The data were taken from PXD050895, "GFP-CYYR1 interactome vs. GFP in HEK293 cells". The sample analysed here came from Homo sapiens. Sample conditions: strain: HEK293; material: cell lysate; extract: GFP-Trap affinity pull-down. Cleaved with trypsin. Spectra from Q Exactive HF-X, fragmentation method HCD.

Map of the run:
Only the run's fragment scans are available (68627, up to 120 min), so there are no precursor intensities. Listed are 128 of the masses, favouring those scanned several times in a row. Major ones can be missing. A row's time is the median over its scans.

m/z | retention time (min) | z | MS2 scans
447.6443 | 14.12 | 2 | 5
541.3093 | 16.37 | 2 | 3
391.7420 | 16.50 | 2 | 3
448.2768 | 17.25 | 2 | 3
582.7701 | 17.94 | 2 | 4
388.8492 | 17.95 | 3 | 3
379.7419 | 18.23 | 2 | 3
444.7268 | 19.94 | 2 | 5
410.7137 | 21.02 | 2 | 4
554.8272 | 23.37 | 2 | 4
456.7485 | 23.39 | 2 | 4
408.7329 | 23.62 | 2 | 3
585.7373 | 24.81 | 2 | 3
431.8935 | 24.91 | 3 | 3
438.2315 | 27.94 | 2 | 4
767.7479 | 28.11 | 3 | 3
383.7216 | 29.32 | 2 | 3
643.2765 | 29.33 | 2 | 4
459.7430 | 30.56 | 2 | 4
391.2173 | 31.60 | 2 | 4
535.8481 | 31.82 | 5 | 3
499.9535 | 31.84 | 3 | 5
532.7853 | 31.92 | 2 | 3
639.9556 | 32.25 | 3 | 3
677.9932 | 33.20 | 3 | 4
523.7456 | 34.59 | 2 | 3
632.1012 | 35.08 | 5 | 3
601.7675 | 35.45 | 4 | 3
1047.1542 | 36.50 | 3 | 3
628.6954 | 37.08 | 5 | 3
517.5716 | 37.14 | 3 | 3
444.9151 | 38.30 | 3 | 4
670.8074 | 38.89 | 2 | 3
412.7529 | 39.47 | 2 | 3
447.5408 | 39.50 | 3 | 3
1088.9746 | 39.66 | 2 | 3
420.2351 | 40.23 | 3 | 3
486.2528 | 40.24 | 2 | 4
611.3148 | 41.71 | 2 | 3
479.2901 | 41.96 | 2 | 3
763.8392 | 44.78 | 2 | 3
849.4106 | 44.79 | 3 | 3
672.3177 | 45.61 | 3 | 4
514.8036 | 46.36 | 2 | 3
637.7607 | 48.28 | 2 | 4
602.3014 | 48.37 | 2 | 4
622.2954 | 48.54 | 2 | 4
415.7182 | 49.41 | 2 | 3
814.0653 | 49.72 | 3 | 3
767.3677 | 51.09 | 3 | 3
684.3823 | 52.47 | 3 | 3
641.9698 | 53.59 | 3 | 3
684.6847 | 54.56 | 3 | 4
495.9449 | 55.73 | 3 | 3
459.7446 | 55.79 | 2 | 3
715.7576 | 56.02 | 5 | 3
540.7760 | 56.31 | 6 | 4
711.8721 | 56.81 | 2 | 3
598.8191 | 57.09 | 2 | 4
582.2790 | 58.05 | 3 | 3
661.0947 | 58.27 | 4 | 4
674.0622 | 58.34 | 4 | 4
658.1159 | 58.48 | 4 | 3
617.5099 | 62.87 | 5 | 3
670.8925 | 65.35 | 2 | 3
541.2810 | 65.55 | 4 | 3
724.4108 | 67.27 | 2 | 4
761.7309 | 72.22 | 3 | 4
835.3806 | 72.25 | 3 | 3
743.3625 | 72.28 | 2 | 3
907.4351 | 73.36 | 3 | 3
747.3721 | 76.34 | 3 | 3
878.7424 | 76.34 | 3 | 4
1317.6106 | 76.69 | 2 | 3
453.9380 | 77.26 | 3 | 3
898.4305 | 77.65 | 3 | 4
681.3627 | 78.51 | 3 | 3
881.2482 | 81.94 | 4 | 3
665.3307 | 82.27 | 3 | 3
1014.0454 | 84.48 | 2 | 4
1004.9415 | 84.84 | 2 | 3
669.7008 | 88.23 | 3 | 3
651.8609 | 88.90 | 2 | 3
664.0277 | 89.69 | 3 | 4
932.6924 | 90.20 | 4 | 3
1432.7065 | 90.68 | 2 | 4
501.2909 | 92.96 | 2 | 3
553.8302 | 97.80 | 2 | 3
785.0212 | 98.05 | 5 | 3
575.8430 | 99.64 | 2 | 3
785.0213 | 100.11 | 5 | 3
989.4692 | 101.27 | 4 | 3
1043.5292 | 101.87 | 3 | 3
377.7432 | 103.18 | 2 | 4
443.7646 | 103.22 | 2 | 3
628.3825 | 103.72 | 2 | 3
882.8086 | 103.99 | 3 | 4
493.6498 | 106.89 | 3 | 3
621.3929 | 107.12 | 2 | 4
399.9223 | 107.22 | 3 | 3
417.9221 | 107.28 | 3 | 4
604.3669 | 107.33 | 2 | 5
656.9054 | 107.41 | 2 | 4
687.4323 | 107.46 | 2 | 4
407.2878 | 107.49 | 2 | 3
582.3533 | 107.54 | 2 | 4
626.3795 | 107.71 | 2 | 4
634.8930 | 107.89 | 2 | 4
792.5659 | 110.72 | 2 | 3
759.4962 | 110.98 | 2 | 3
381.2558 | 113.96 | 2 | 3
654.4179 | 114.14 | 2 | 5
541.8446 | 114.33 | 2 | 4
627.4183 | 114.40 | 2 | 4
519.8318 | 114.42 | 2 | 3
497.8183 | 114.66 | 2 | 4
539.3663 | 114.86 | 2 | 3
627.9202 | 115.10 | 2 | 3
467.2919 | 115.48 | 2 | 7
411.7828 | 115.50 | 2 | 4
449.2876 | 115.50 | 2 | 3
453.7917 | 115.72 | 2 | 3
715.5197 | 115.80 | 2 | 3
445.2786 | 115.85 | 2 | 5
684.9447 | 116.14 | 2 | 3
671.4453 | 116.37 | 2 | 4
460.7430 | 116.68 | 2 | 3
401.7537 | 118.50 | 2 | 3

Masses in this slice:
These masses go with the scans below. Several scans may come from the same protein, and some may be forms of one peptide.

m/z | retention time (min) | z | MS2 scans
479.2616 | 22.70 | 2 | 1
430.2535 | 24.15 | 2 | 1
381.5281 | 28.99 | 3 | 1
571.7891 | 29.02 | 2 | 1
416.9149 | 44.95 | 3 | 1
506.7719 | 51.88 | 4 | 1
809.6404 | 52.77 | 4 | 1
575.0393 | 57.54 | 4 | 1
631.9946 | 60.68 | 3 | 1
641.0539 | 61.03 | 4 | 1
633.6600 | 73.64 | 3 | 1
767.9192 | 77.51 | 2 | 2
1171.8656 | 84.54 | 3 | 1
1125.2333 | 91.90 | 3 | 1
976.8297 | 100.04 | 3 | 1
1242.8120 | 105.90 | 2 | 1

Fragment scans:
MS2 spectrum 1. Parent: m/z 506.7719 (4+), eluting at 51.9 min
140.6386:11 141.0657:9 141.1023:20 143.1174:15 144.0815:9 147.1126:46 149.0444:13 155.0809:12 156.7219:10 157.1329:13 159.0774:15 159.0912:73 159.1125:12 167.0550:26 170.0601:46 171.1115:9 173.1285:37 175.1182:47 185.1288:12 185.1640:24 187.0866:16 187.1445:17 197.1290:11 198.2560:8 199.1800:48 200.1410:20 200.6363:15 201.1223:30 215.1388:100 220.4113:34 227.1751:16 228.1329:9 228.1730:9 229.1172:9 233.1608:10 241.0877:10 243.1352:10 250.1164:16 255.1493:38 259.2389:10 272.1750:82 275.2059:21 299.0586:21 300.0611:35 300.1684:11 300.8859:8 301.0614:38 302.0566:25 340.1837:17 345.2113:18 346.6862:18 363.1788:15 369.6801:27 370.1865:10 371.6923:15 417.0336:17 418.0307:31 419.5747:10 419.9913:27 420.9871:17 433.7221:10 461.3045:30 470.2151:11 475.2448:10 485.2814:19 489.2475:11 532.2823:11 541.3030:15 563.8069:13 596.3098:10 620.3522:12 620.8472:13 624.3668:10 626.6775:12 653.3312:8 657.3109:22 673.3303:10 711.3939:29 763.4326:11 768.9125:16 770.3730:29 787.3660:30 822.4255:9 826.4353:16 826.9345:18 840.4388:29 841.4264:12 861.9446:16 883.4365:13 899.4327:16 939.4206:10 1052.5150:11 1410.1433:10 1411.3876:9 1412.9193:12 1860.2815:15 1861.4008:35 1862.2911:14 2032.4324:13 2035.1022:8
Matched peaks:
147.1126 y1 +K
275.2059 y2 +K
461.3045 y4 +SV
624.3668 y5 +Y
711.3939 y6 +S
840.4388 y7 +E
768.9125 y13 2+
826.4353 y14 2+ +D
861.9446 y15 2+ +A
300.1684 b2 +WI
822.4255 y7-H2O
939.4206 b8-NH3
470.2151 b8-NH3 2+
1052.5150 b9-NH3
272.1750 a2
159.0912 imm(W)
826.9345 y14 2+ isotope
Putative peptide: WIADGQRELIESYSVKK selected as M+2
Assignment confidence: 99%
Source protein: tRNA (guanine(10)-N(2))-methyltransferase TRMT11 (TRMT11, Q7Z4G4)

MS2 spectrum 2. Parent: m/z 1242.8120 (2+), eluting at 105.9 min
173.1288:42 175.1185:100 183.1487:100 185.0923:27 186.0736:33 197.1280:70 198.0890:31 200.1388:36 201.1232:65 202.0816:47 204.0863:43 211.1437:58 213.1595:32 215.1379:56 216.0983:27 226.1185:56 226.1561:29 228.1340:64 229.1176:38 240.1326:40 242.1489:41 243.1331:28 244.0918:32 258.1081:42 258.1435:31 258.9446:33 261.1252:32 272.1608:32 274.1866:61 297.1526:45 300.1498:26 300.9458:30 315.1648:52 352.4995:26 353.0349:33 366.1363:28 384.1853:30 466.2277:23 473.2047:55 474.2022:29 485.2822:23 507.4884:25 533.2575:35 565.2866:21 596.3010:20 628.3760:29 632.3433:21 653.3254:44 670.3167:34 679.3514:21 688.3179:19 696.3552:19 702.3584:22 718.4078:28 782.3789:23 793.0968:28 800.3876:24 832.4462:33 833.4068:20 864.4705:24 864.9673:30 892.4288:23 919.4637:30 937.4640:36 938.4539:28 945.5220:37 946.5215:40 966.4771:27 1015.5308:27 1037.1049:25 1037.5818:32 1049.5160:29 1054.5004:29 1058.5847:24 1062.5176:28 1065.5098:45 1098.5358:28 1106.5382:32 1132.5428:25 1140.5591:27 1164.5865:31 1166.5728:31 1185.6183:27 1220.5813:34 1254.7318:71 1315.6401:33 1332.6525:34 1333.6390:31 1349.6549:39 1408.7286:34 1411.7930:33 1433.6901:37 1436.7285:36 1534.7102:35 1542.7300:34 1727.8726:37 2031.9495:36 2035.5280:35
Matched peaks: -
Putative peptide: no peptide assigned

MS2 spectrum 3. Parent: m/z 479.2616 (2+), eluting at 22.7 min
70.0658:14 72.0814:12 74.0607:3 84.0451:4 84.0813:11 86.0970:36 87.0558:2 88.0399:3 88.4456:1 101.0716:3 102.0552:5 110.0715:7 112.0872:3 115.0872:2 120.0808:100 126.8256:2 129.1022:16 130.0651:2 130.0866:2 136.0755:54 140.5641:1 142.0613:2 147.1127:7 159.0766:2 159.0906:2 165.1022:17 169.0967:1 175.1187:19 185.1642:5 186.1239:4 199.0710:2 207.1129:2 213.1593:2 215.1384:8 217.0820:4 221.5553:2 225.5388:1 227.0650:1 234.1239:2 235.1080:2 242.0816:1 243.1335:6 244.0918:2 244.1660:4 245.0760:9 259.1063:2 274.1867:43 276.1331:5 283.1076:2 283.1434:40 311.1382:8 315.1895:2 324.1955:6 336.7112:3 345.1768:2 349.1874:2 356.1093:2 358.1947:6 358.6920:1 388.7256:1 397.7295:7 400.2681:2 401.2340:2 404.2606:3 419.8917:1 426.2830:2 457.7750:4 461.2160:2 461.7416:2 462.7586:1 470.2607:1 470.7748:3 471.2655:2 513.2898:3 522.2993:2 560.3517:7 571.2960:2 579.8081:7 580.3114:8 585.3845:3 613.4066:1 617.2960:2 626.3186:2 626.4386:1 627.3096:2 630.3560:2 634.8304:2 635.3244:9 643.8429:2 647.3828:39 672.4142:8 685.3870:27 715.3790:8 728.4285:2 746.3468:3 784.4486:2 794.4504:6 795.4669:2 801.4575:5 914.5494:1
Matched peaks:
175.1187 y1 +R
404.2606 y3 +TK
560.3517 y5 +GV
647.3828 y6 +S
324.1955 y6 2+
794.4504 y7 +F
397.7295 y7 2+
311.1382 b2 +YF
630.3560 y6-NH3
315.1895 y6-H2O 2+
388.7256 y7-H2O 2+
283.1434 a2
207.1129 internal-FS-CO
235.1080 internal-FS
345.1768 internal-SGVT
72.0814 imm(V)
74.0607 imm(T)
84.0813 imm(K-NH3)
112.0872 imm(R-NH3)
120.0808 imm(F)
136.0755 imm(Y)
Putative peptide: YFSGVTKR
Assignment confidence: 99%
Source protein: tRNA (guanine(10)-N(2))-methyltransferase TRMT11 (TRMT11, Q7Z4G4)

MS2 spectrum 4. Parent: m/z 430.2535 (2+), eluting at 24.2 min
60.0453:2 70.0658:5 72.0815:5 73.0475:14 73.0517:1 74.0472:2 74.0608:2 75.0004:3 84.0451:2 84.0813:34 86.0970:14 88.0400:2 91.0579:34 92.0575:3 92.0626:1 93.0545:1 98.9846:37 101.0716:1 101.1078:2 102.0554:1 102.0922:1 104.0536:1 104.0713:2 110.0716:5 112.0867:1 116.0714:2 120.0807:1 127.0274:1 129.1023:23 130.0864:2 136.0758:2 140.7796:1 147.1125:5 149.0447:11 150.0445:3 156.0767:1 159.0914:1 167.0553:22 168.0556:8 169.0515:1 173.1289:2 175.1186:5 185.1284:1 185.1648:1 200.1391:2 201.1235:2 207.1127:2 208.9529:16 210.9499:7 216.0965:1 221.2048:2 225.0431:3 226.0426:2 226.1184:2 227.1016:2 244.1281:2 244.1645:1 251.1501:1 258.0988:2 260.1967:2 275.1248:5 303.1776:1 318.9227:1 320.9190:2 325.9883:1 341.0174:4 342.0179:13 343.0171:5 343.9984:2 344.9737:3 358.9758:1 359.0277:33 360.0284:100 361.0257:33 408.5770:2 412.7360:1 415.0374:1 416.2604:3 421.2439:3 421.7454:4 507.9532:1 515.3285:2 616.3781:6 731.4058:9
Matched peaks:
175.1186 y1 +R
303.1776 y2 +Q
416.2604 y3 +L
616.3781 y5 +LS
731.4058 y6 +D
244.1281 b2 +KD
226.1184 b2-H2O
227.1016 b2-NH3
101.1078 a1
421.2439 precursor-H2O 2+
421.7454 precursor-NH3 2+
60.0453 imm(S)
84.0451 imm(Q-NH3)
84.0813 imm(K-NH3)
86.0970 imm(L/I)
88.0400 imm(D)
101.0716 imm(Q)
112.0867 imm(R-NH3)
Putative peptide: KDLSLQR
Assignment confidence: 90%
Source protein: LON peptidase N-terminal domain and RING finger protein 2 (LONRF2, Q1L5Z9)

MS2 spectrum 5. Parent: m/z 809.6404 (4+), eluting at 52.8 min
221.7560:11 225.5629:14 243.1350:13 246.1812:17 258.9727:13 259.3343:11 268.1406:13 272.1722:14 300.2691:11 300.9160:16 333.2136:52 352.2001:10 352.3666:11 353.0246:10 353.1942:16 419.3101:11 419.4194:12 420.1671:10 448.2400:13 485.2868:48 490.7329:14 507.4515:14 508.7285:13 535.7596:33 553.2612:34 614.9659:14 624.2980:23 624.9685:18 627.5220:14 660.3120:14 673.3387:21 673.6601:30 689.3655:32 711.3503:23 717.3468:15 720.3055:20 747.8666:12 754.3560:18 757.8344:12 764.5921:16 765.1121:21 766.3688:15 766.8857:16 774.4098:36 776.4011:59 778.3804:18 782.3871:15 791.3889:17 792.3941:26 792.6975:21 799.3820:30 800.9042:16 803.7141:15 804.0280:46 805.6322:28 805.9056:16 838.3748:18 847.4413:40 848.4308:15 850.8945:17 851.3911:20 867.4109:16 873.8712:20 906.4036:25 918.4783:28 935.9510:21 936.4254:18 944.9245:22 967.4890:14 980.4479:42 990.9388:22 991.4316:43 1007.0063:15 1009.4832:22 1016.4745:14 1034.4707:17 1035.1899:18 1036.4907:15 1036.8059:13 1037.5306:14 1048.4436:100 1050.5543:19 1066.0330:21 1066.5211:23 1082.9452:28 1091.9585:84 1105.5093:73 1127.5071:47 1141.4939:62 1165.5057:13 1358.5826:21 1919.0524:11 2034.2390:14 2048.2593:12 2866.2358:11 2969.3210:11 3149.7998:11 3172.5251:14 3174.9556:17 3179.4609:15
Matched peaks:
660.3120 y5
717.3468 y6 +G
1105.5093 y9 +PYQ
553.2612 y9 2+
1036.4907 y25 3+
867.4109 b14 2+
935.9510 b15 2+ +H
624.2980 b15 3+
1009.4832 b16 2+ +F
1066.0330 b17 2+ +L
991.4316 y8-NH3
800.9042 b13-H2O 2+
Putative peptide: KFENRDQYSHLLSDHFLPYQGHNSFR
Assignment confidence: 90%
Source protein: tRNA (guanine(10)-N(2))-methyltransferase TRMT11 (TRMT11, Q7Z4G4)

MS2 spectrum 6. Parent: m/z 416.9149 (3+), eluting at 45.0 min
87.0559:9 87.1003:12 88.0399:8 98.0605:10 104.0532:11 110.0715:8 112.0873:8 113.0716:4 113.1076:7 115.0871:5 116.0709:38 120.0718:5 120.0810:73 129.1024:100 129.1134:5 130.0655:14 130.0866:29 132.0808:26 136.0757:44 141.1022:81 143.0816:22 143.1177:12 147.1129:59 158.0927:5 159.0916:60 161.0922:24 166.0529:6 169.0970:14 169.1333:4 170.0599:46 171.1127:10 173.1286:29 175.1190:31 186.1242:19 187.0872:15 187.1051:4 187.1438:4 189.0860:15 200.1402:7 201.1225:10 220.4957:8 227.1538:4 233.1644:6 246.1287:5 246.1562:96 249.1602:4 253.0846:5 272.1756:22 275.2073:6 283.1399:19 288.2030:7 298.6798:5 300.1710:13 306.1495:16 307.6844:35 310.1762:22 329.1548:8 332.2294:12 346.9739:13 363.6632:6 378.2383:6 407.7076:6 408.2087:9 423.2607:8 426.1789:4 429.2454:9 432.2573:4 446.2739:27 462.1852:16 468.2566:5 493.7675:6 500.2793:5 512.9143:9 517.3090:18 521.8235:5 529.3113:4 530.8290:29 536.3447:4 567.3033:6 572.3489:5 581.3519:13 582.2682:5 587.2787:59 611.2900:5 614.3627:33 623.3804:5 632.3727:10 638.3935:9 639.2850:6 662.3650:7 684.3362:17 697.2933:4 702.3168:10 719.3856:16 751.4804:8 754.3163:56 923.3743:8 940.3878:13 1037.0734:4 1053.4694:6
Matched peaks:
147.1129 y1 +K
310.1762 y2 +Y
423.2607 y3 +L
536.3447 y4 +L
623.3804 y5 +S
530.8290 y9 2+
581.3519 y10 2+ +T
189.0860 b2 +ST
529.3113 b5 +LRA
129.1024 y1-H2O
130.0866 y1-NH3
521.8235 y9-H2O 2+
572.3489 y10-H2O 2+
161.0922 a2
112.0873 imm(R-NH3)
129.1134 imm(R)
136.0757 imm(Y)
Putative peptide: STLRAPSLLYK
Assignment confidence: 99%
Source protein: Isoform 2 of Activating signal cointegrator 1 complex subunit 1 (ASCC1, Q8N9N2-2)

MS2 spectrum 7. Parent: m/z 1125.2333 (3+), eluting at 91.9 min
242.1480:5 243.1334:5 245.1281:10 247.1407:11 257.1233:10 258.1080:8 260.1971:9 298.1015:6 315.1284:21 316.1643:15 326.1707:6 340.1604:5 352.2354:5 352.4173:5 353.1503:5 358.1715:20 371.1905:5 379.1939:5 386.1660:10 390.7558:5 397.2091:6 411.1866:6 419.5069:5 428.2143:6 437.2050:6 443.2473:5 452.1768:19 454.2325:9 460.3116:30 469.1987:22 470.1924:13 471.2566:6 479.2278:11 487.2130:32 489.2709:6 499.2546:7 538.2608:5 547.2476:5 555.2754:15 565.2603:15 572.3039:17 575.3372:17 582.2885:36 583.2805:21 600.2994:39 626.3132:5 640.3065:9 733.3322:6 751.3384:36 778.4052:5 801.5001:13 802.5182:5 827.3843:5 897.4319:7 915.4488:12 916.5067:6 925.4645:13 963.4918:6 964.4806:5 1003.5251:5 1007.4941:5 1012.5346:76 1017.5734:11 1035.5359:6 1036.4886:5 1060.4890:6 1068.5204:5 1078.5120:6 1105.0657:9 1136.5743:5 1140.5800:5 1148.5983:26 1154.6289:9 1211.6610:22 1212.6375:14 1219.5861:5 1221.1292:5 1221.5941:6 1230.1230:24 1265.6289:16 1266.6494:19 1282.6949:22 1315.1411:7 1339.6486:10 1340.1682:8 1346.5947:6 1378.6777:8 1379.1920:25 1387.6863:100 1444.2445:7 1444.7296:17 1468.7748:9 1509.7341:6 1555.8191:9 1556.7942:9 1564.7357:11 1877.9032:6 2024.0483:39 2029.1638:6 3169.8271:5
Matched peaks:
260.1971 y2 +LK
460.3116 y4 +SL
575.3372 y5 +D
801.5001 y7 +LI
1017.5734 y9 +TD
1154.6289 y10 +H
1211.6610 y11 +G
1282.6949 y12 +A
1468.7748 y14 +SV
1555.8191 y15 +S
778.4052 y15 2+
2024.0483 y21
1012.5346 y21 2+
1105.0657 y23 2+ +GQ
1148.5983 y24 2+ +S
1230.1230 y25 2+ +Y
1265.6289 y26 2+ +A
1387.6863 y28 2+ +PF
1444.2445 y29 2+ +L
358.1715 b4
487.2130 b5 +E
600.2994 b6 +L
915.4488 b9 +PFA
1078.5120 b10 +Y
1003.5251 y21-H2O 2+
1221.1292 y25-H2O 2+
1221.5941 y25-NH3 2+
1378.6777 y28-H2O 2+
1379.1920 y28-NH3 2+
340.1604 b4-H2O
469.1987 b5-H2O
470.1924 b5-NH3
582.2885 b6-H2O
583.2805 b6-NH3
827.3843 b8-NH3
897.4319 b9-H2O
1060.4890 b10-H2O
572.3039 a6
243.1334 internal-EL
245.1281 internal-PF
257.1233 internal-AGQ
258.1080 internal-QE
315.1284 internal-GQE
316.1643 internal-PFA
371.1905 internal-QEL
386.1660 internal-AGQE
428.2143 internal-GQEL
443.2473 internal-TDLI
479.2278 internal-PFAY
Putative peptide: TAGQELPFAYSGQPGGSGLSSVAGHTDLIDSLLK
Assignment confidence: 99%
Source protein: Mastermind-like protein 1 (MAML1, Q92585)

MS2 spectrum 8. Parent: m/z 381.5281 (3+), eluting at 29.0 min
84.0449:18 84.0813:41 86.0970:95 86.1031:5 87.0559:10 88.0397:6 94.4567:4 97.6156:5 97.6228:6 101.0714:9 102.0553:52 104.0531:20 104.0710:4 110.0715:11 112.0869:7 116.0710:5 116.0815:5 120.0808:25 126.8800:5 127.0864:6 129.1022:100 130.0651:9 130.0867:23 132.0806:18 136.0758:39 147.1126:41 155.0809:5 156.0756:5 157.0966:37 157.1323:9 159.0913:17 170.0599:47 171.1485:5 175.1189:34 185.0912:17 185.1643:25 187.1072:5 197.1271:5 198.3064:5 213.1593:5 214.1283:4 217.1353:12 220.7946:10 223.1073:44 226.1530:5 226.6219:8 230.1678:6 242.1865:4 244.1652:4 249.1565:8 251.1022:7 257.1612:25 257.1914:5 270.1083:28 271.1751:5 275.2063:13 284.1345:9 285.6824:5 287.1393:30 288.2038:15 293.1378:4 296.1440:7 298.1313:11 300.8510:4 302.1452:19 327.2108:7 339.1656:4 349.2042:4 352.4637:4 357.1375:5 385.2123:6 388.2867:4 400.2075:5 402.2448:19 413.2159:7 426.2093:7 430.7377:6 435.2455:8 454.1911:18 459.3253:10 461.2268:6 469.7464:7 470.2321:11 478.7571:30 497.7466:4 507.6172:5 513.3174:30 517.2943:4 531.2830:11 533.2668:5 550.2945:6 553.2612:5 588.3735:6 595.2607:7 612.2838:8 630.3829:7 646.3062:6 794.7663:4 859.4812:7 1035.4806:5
Matched peaks:
175.1189 y1 +R
288.2038 y2 +I
402.2448 y3 +N
531.2830 y4 +E
646.3062 y5 +D
478.7571 y8 2+ +RGP
400.2075 b3 +WRG
612.2838 b5 +PD
271.1751 y2-NH3
385.2123 y3-NH3
469.7464 y8-H2O 2+
470.2321 y8-NH3 2+
595.2607 b5-NH3
298.1313 b5-NH3 2+
270.1083 internal-GPD
426.2093 internal-RGPD
84.0449 imm(E-H2O)
86.0970 imm(L/I)
87.0559 imm(N)
88.0397 imm(D)
102.0553 imm(E)
112.0869 imm(R-NH3)
159.0913 imm(W)
Putative peptide: WRGPDENIR
Assignment confidence: 99%
Source protein: tRNA (guanine(10)-N(2))-methyltransferase TRMT11 (TRMT11, Q7Z4G4)

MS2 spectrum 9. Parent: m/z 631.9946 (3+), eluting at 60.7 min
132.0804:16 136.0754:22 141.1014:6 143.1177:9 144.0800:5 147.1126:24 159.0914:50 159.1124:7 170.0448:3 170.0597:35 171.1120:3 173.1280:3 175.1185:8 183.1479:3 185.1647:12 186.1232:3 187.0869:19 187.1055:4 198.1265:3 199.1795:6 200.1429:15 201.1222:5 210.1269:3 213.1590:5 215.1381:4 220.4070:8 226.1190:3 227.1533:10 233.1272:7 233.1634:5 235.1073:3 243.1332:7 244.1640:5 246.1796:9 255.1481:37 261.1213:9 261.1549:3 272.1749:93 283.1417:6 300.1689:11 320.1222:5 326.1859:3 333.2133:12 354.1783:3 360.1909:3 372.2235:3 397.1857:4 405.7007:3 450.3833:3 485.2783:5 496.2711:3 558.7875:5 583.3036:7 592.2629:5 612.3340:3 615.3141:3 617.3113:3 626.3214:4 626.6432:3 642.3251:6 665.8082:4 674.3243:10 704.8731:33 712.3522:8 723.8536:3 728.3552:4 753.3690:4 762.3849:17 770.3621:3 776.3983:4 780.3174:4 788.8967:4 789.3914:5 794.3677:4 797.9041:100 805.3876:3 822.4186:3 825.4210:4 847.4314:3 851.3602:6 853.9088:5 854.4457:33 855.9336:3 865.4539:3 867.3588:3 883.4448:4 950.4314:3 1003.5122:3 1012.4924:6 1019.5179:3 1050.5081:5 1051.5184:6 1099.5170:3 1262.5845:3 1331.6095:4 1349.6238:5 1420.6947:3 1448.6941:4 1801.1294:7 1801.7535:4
Matched peaks:
147.1126 y1 +K
246.1796 y2 +V
333.2133 y3 +S
496.2711 y4 +Y
583.3036 y5 +S
712.3522 y6 +E
825.4210 y7 +I
612.3340 y10 2+ +REL
704.8731 y12 2+ +GQ
762.3849 y13 2+ +D
797.9041 y14 2+ +A
854.4457 y15 2+ +I
300.1689 b2 +WI
753.3690 y13-H2O 2+
788.8967 y14-H2O 2+
789.3914 y14-NH3 2+
405.7007 b7-NH3 2+
1051.5184 b9-H2O
272.1749 a2
626.3214 precursor-NH3 3+
159.1124 internal-SV-CO
187.1055 internal-SV
215.1381 internal-EL-CO
243.1332 internal-EL
136.0754 imm(Y)
159.0914 imm(W)
Putative peptide: WIADGQRELIESYSVK
Assignment confidence: 99%
Source protein: tRNA (guanine(10)-N(2))-methyltransferase TRMT11 (TRMT11, Q7Z4G4)

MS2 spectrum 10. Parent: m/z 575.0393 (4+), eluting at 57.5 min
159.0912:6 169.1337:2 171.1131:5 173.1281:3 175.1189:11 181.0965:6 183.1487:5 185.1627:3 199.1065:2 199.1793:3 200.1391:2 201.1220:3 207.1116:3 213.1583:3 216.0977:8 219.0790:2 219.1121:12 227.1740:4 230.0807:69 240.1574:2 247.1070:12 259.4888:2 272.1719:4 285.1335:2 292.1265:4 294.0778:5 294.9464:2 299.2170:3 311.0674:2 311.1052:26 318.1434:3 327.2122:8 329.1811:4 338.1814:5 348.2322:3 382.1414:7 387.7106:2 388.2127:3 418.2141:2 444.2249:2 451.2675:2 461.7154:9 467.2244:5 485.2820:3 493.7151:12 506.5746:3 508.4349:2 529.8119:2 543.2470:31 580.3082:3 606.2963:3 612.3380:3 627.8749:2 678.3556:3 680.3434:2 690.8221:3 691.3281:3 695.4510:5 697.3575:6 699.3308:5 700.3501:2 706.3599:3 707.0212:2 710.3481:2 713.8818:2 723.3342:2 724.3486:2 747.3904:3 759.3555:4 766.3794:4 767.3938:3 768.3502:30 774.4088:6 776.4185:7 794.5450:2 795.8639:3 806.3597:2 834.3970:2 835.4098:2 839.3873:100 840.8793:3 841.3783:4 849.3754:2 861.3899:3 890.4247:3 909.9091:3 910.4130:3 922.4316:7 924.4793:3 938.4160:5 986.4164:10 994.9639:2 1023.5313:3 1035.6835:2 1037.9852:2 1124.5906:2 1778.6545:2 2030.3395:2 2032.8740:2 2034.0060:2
Matched peaks:
175.1189 y1 +R
338.1814 y2 +Y
467.2244 y3 +E
710.3481 y5 +DK
690.8221 y11 2+
759.3555 y12 2+ +H
506.5746 y12 3+
840.8793 y13 2+ +Y
890.4247 y14 2+ +V
292.1265 b2 +YQ
766.3794 precursor 3+
691.3281 y11 2+ isotope
841.3783 y13 2+ isotope
Putative peptide: YQLLVYHADSLFHDKEYR
Assignment confidence: 90%
Source protein: Anaphase-promoting complex subunit 7 (ANAPC7, Q9UJX3)

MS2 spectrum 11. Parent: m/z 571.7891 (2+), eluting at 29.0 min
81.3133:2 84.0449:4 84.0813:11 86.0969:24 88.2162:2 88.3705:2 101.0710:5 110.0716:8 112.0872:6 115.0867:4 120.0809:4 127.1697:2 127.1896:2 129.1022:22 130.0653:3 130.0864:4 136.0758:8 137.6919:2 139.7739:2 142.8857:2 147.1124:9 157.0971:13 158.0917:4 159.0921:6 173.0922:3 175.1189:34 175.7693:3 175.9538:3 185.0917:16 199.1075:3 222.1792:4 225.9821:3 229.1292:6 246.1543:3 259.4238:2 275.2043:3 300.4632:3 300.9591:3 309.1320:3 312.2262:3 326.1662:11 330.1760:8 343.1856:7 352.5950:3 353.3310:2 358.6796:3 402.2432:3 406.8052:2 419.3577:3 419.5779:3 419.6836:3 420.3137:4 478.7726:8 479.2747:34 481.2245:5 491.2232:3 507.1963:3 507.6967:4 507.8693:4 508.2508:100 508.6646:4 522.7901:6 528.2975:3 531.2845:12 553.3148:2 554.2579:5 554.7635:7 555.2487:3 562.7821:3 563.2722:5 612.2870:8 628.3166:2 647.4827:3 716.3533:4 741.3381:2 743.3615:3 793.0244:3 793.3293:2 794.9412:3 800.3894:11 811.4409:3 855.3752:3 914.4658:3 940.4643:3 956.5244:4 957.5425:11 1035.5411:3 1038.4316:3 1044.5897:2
The same neutral mass as scan 8, at another charge and at about the same time. The peaks in common include scan 8's b5, y1, y3 and y4.
Matched peaks:
175.1189 y1 +R
402.2432 y3 +NI
531.2845 y4 +E
743.3615 y6 +PD
800.3894 y7 +G
343.1856 b2 +WR
612.2870 b5 +GPD
741.3381 b6 +E
855.3752 b7 +N
158.0917 y1-NH3
628.3166 y5-H2O
326.1662 b2-NH3
419.6836 b7-NH3 2+
562.7821 precursor-H2O 2+
563.2722 precursor-NH3 2+
84.0449 imm(E-H2O)
86.0969 imm(L/I)
112.0872 imm(R-NH3)
159.0921 imm(W)
Putative peptide: WRGPDENIR
Assignment confidence: 99%
Source protein: tRNA (guanine(10)-N(2))-methyltransferase TRMT11 (TRMT11, Q7Z4G4)

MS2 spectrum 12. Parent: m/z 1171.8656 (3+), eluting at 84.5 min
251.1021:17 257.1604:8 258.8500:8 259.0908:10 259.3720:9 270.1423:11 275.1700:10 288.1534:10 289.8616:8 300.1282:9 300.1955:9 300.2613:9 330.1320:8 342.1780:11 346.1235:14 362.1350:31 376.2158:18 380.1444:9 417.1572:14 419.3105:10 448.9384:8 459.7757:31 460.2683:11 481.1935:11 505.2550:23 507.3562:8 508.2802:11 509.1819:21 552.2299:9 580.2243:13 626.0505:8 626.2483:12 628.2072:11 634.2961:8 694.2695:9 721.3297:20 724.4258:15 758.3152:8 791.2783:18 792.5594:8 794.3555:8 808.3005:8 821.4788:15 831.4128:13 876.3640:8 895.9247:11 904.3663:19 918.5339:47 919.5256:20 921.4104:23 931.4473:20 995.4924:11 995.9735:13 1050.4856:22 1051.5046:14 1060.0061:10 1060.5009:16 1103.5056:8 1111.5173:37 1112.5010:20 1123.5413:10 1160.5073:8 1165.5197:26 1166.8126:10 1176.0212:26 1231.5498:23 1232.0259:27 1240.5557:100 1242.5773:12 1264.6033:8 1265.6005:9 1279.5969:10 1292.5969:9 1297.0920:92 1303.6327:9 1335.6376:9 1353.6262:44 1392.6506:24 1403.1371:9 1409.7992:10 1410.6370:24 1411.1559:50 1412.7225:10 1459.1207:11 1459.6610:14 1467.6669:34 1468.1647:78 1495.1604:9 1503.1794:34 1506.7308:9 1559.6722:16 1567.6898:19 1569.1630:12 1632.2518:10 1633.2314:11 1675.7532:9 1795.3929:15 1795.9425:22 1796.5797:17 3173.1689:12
Matched peaks:
275.1700 y2 +QK
376.2158 y3 +T
505.2550 y4 +E
634.2961 y5 +E
721.3297 y6 +S
1050.4856 y9 +ESL
1165.5197 y10 +D
1264.6033 y11 +V
1335.6376 y12 +A
1392.6506 y13 +G
831.4128 y15 2+ +RL
895.9247 y16 2+ +E
931.4473 y17 2+ +A
995.4924 y18 2+ +Q
1060.0061 y19 2+ +E
1111.5173 y20 2+ +C
1176.0212 y21 2+ +E
1240.5557 y22 2+ +E
1353.6262 y24 2+ +LI
1410.6370 y25 2+ +N
1467.6669 y26 2+ +N
1503.1794 y27 2+ +A
1567.6898 y28 2+ +E
1632.2518 y29 2+ +E
1675.7532 y30 2+ +S
251.1021 b2 +YS
380.1444 b3 +E
509.1819 b4 +E
580.2243 b5 +A
694.2695 b6 +N
808.3005 b7 +N
921.4104 b8 +L
1297.0920 b23 2+
257.1604 y2-H2O
1051.5046 y19-NH3 2+
1231.5498 y22-H2O 2+
1232.0259 y22-NH3 2+
362.1350 b3-H2O
791.2783 b7-NH3
904.3663 b8-NH3
481.1935 a4
552.2299 a5
259.0908 internal-EE
270.1423 internal-SLS-H2O
288.1534 internal-SLS
300.1282 internal-ANN
342.1780 internal-NNL
346.1235 internal-SEE
417.1572 internal-SEEA
1060.5009 y19 2+ isotope
1265.6005 y11 isotope
1468.1647 y26 2+ isotope
Putative peptide: YSEEANNLIEECEQAERLGAVDESLSEETQK
Assignment confidence: 99%
Source protein: ERO1-like protein alpha (ERO1A, Q96HE7)

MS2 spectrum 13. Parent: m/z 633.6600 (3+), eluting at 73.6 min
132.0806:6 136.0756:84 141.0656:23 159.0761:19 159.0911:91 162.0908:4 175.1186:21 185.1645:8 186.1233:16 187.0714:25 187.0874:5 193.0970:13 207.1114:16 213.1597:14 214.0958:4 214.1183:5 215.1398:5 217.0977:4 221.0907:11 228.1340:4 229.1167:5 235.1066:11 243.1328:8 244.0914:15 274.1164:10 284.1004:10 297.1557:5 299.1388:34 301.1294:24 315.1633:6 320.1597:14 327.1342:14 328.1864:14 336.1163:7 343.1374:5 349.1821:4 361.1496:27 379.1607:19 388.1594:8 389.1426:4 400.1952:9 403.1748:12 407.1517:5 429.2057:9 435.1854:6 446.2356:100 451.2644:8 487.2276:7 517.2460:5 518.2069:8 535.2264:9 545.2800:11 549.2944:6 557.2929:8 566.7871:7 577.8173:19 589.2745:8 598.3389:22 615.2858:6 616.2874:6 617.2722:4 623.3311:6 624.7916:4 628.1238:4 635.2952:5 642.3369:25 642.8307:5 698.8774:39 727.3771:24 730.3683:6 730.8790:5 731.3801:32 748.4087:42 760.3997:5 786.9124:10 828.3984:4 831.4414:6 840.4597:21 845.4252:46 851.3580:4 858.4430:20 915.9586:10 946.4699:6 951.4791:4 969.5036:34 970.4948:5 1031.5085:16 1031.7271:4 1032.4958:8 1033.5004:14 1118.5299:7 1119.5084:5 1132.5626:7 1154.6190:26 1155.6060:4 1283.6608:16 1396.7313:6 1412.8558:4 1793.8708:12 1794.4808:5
Matched peaks:
175.1186 y1 +R
545.2800 y4 +PSW
760.3997 y6 +SK
831.4414 y7 +A
946.4699 y8 +D
1033.5004 y9 +S
517.2460 y9 2+
1132.5626 y10 +V
566.7871 y10 2+
623.3311 y11 2+ +L
730.3683 y13 2+ +DV
786.9124 y14 2+ +L
327.1342 b2 +YY
328.1864 y5-H2O 2+
299.1388 a2
136.0756 imm(Y)
159.0911 imm(W)
Putative peptide: YYLDVLVSDASKPSWR
Assignment confidence: 99%
Source protein: tRNA (guanine(10)-N(2))-methyltransferase TRMT11 (TRMT11, Q7Z4G4)
Probable second peptide in the scan: ADGYVLEGKELEFYLR, 3+, precursor 634.66. Ions: b2 187.0714, b3 244.0914, b4 407.1517, y3 451.2644, y5 727.3771, y6 840.4597, y7 969.5036, y9 1154.6190, y10 1283.6608, y11 1396.7313

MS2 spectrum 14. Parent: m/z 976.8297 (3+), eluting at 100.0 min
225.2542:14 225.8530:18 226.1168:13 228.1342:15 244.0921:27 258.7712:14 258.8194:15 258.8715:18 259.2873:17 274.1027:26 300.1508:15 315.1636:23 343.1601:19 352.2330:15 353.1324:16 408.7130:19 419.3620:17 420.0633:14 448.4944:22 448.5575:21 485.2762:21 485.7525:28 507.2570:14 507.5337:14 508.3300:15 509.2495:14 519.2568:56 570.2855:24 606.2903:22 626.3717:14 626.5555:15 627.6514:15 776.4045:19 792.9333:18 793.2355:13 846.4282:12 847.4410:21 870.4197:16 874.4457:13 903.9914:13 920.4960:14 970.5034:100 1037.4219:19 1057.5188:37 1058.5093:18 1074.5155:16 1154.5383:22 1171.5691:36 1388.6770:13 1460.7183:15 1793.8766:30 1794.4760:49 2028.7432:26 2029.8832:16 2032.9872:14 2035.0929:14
Matched peaks:
519.2568 y5
606.2903 y6 +S
408.7130 y8 2+ +PL
970.5034 y10 +PG
485.7525 y10 2+
1057.5188 y11 +S
1171.5691 y12 +N
244.0921 b3 +DAG
343.1601 b4 +V
570.2855 b7 +GGL
870.4197 b10 +TQA
1074.5155 b12 +GF
1154.5383 y12-NH3
315.1636 a4
228.1342 internal-AGV
274.1027 internal-SGE
Putative peptide: DAGVGGLTQAGFLSGELALNSPGPLSPSGMK
Assignment confidence: 90%
Source protein: Transcription factor E2-alpha (TCF3, P15923)

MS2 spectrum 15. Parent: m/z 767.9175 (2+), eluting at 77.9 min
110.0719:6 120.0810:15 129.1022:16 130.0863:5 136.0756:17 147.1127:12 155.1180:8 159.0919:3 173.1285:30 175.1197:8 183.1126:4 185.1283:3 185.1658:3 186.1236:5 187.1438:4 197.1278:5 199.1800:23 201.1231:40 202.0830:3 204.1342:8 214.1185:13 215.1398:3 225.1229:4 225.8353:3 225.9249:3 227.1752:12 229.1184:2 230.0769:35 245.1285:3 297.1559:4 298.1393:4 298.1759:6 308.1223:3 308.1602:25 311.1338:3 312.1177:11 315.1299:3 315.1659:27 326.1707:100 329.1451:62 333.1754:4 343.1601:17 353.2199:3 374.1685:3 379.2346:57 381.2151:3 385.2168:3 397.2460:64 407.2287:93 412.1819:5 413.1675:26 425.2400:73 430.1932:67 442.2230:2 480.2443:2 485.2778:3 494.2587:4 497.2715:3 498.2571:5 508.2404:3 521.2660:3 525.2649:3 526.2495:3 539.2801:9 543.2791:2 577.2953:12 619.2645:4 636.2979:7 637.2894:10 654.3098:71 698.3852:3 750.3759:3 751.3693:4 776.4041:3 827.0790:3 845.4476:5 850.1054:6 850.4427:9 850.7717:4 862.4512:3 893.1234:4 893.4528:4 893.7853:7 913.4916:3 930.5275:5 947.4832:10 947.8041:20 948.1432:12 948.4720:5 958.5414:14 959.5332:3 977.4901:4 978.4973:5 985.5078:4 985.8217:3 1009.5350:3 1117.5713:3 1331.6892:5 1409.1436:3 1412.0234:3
Matched peaks:
147.1127 y1 +K
204.1342 y2 +G
333.1754 y3 +E
480.2443 y4 +F
577.2953 y5 +P
385.2168 b3 +RID
698.3852 b6 +ALE
845.4476 b7 +F
958.5414 b8 +L
1331.6892 b11 +PFE
129.1022 y1-H2O
130.0863 y1-NH3
186.1236 y2-H2O
315.1659 y3-H2O
948.4720 y8-H2O
120.0810 imm(F)
Putative peptide: RIDALEFLPFEGK
Assignment confidence: 90%
Source protein: tRNA (guanine(10)-N(2))-methyltransferase TRMT11 (TRMT11, Q7Z4G4)

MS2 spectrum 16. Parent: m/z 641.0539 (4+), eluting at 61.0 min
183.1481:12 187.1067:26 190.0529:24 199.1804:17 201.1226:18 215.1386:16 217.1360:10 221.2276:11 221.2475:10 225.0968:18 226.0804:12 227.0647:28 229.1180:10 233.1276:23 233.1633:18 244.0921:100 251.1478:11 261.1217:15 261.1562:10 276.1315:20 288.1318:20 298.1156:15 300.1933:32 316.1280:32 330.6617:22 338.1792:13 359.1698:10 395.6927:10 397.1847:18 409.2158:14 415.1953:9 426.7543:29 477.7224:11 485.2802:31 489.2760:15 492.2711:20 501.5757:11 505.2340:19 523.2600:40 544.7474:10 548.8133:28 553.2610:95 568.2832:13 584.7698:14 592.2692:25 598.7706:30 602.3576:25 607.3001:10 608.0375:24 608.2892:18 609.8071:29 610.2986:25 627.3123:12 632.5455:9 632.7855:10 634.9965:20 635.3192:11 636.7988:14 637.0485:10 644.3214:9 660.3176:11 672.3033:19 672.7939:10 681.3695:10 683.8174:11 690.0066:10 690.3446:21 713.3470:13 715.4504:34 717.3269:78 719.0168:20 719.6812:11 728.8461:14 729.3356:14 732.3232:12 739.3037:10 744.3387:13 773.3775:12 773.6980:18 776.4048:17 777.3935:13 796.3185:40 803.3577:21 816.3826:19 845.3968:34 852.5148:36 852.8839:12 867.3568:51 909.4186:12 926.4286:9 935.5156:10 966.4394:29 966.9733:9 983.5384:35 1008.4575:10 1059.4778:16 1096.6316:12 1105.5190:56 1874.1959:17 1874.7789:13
Relative to scan 5, this peptide measures about 674.35 Da lighter. The peaks in common include that scan's y5, y9 and y9 2+. Shifted by that mass, divided by the ion's charge: scan 5's b15 2+ to 598.7706 (b10 2+ here), b16 2+ to 672.3033 (b11 2+ here), b17 2+ to 728.8461 (b12 2+ here).
Matched peaks:
409.2158 y3 +SFR
523.2600 y4 +N
660.3176 y5 +H
330.6617 y5 2+
359.1698 y6 2+ +G
845.3968 y7 +Q
1008.4575 y8 +Y
1105.5190 y9 +P
553.2610 y9 2+
609.8071 y10 2+ +L
501.5757 y12 3+ +HF
852.8839 y14 2+ +SD
644.3214 y16 3+ +LL
690.0066 y17 3+ +H
719.0168 y18 3+ +S
773.3775 y19 3+ +Y
244.0921 b2 +DQ
316.1280 b5 2+ +YSH
744.3387 b6 +L
1059.4778 b9 +LSD
598.7706 b10 2+ +H
672.3033 b11 2+ +F
728.8461 b12 2+ +L
544.7474 y9-NH3 2+
226.0804 b2-H2O
227.0647 b2-NH3
926.4286 b8-H2O
636.7988 precursor-NH3 4+
338.1792 internal-SHL
637.0485 precursor-NH3 4+ isotope
690.3446 y17 3+ isotope
Putative peptide: DQYSHLLSDHFLPYQGHNSFR
Assignment confidence: 99%
Source protein: tRNA (guanine(10)-N(2))-methyltransferase TRMT11 (TRMT11, Q7Z4G4)

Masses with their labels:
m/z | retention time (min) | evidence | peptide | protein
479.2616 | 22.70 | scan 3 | YFSGVTKR | TRMT11
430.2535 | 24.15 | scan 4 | KDLSLQR | LONRF2
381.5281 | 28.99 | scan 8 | WRGPDENIR | TRMT11
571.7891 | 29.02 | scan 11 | WRGPDENIR | TRMT11
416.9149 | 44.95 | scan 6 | STLRAPSLLYK | ASCC1
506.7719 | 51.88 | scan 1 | WIADGQRELIESYSVKK selected as M+2 | TRMT11
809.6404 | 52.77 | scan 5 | KFENRDQYSHLLSDHFLPYQGHNSFR | TRMT11
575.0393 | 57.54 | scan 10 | YQLLVYHADSLFHDKEYR | ANAPC7
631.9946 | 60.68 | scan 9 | WIADGQRELIESYSVK | TRMT11
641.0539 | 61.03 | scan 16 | DQYSHLLSDHFLPYQGHNSFR | TRMT11
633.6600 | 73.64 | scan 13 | YYLDVLVSDASKPSWR | TRMT11
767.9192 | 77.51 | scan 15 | RIDALEFLPFEGK | TRMT11
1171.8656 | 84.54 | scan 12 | YSEEANNLIEECEQAERLGAVDESLSEETQK | ERO1A
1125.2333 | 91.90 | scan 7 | TAGQELPFAYSGQPGGSGLSSVAGHTDLIDSLLK | MAML1
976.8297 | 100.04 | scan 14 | DAGVGGLTQAGFLSGELALNSPGPLSPSGMK | TCF3
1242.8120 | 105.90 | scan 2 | unknown | -

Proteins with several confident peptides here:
- Scans 1, 3, 5, 8, 9, 11, 13, 15 and 16: 8 peptides of tRNA (guanine(10)-N(2))-methyltransferase TRMT11 (TRMT11, Q7Z4G4). These scans cover residues 127-139, 174-190, 263-271, 282-297, 418-443 and 446-453 of its 463 residues.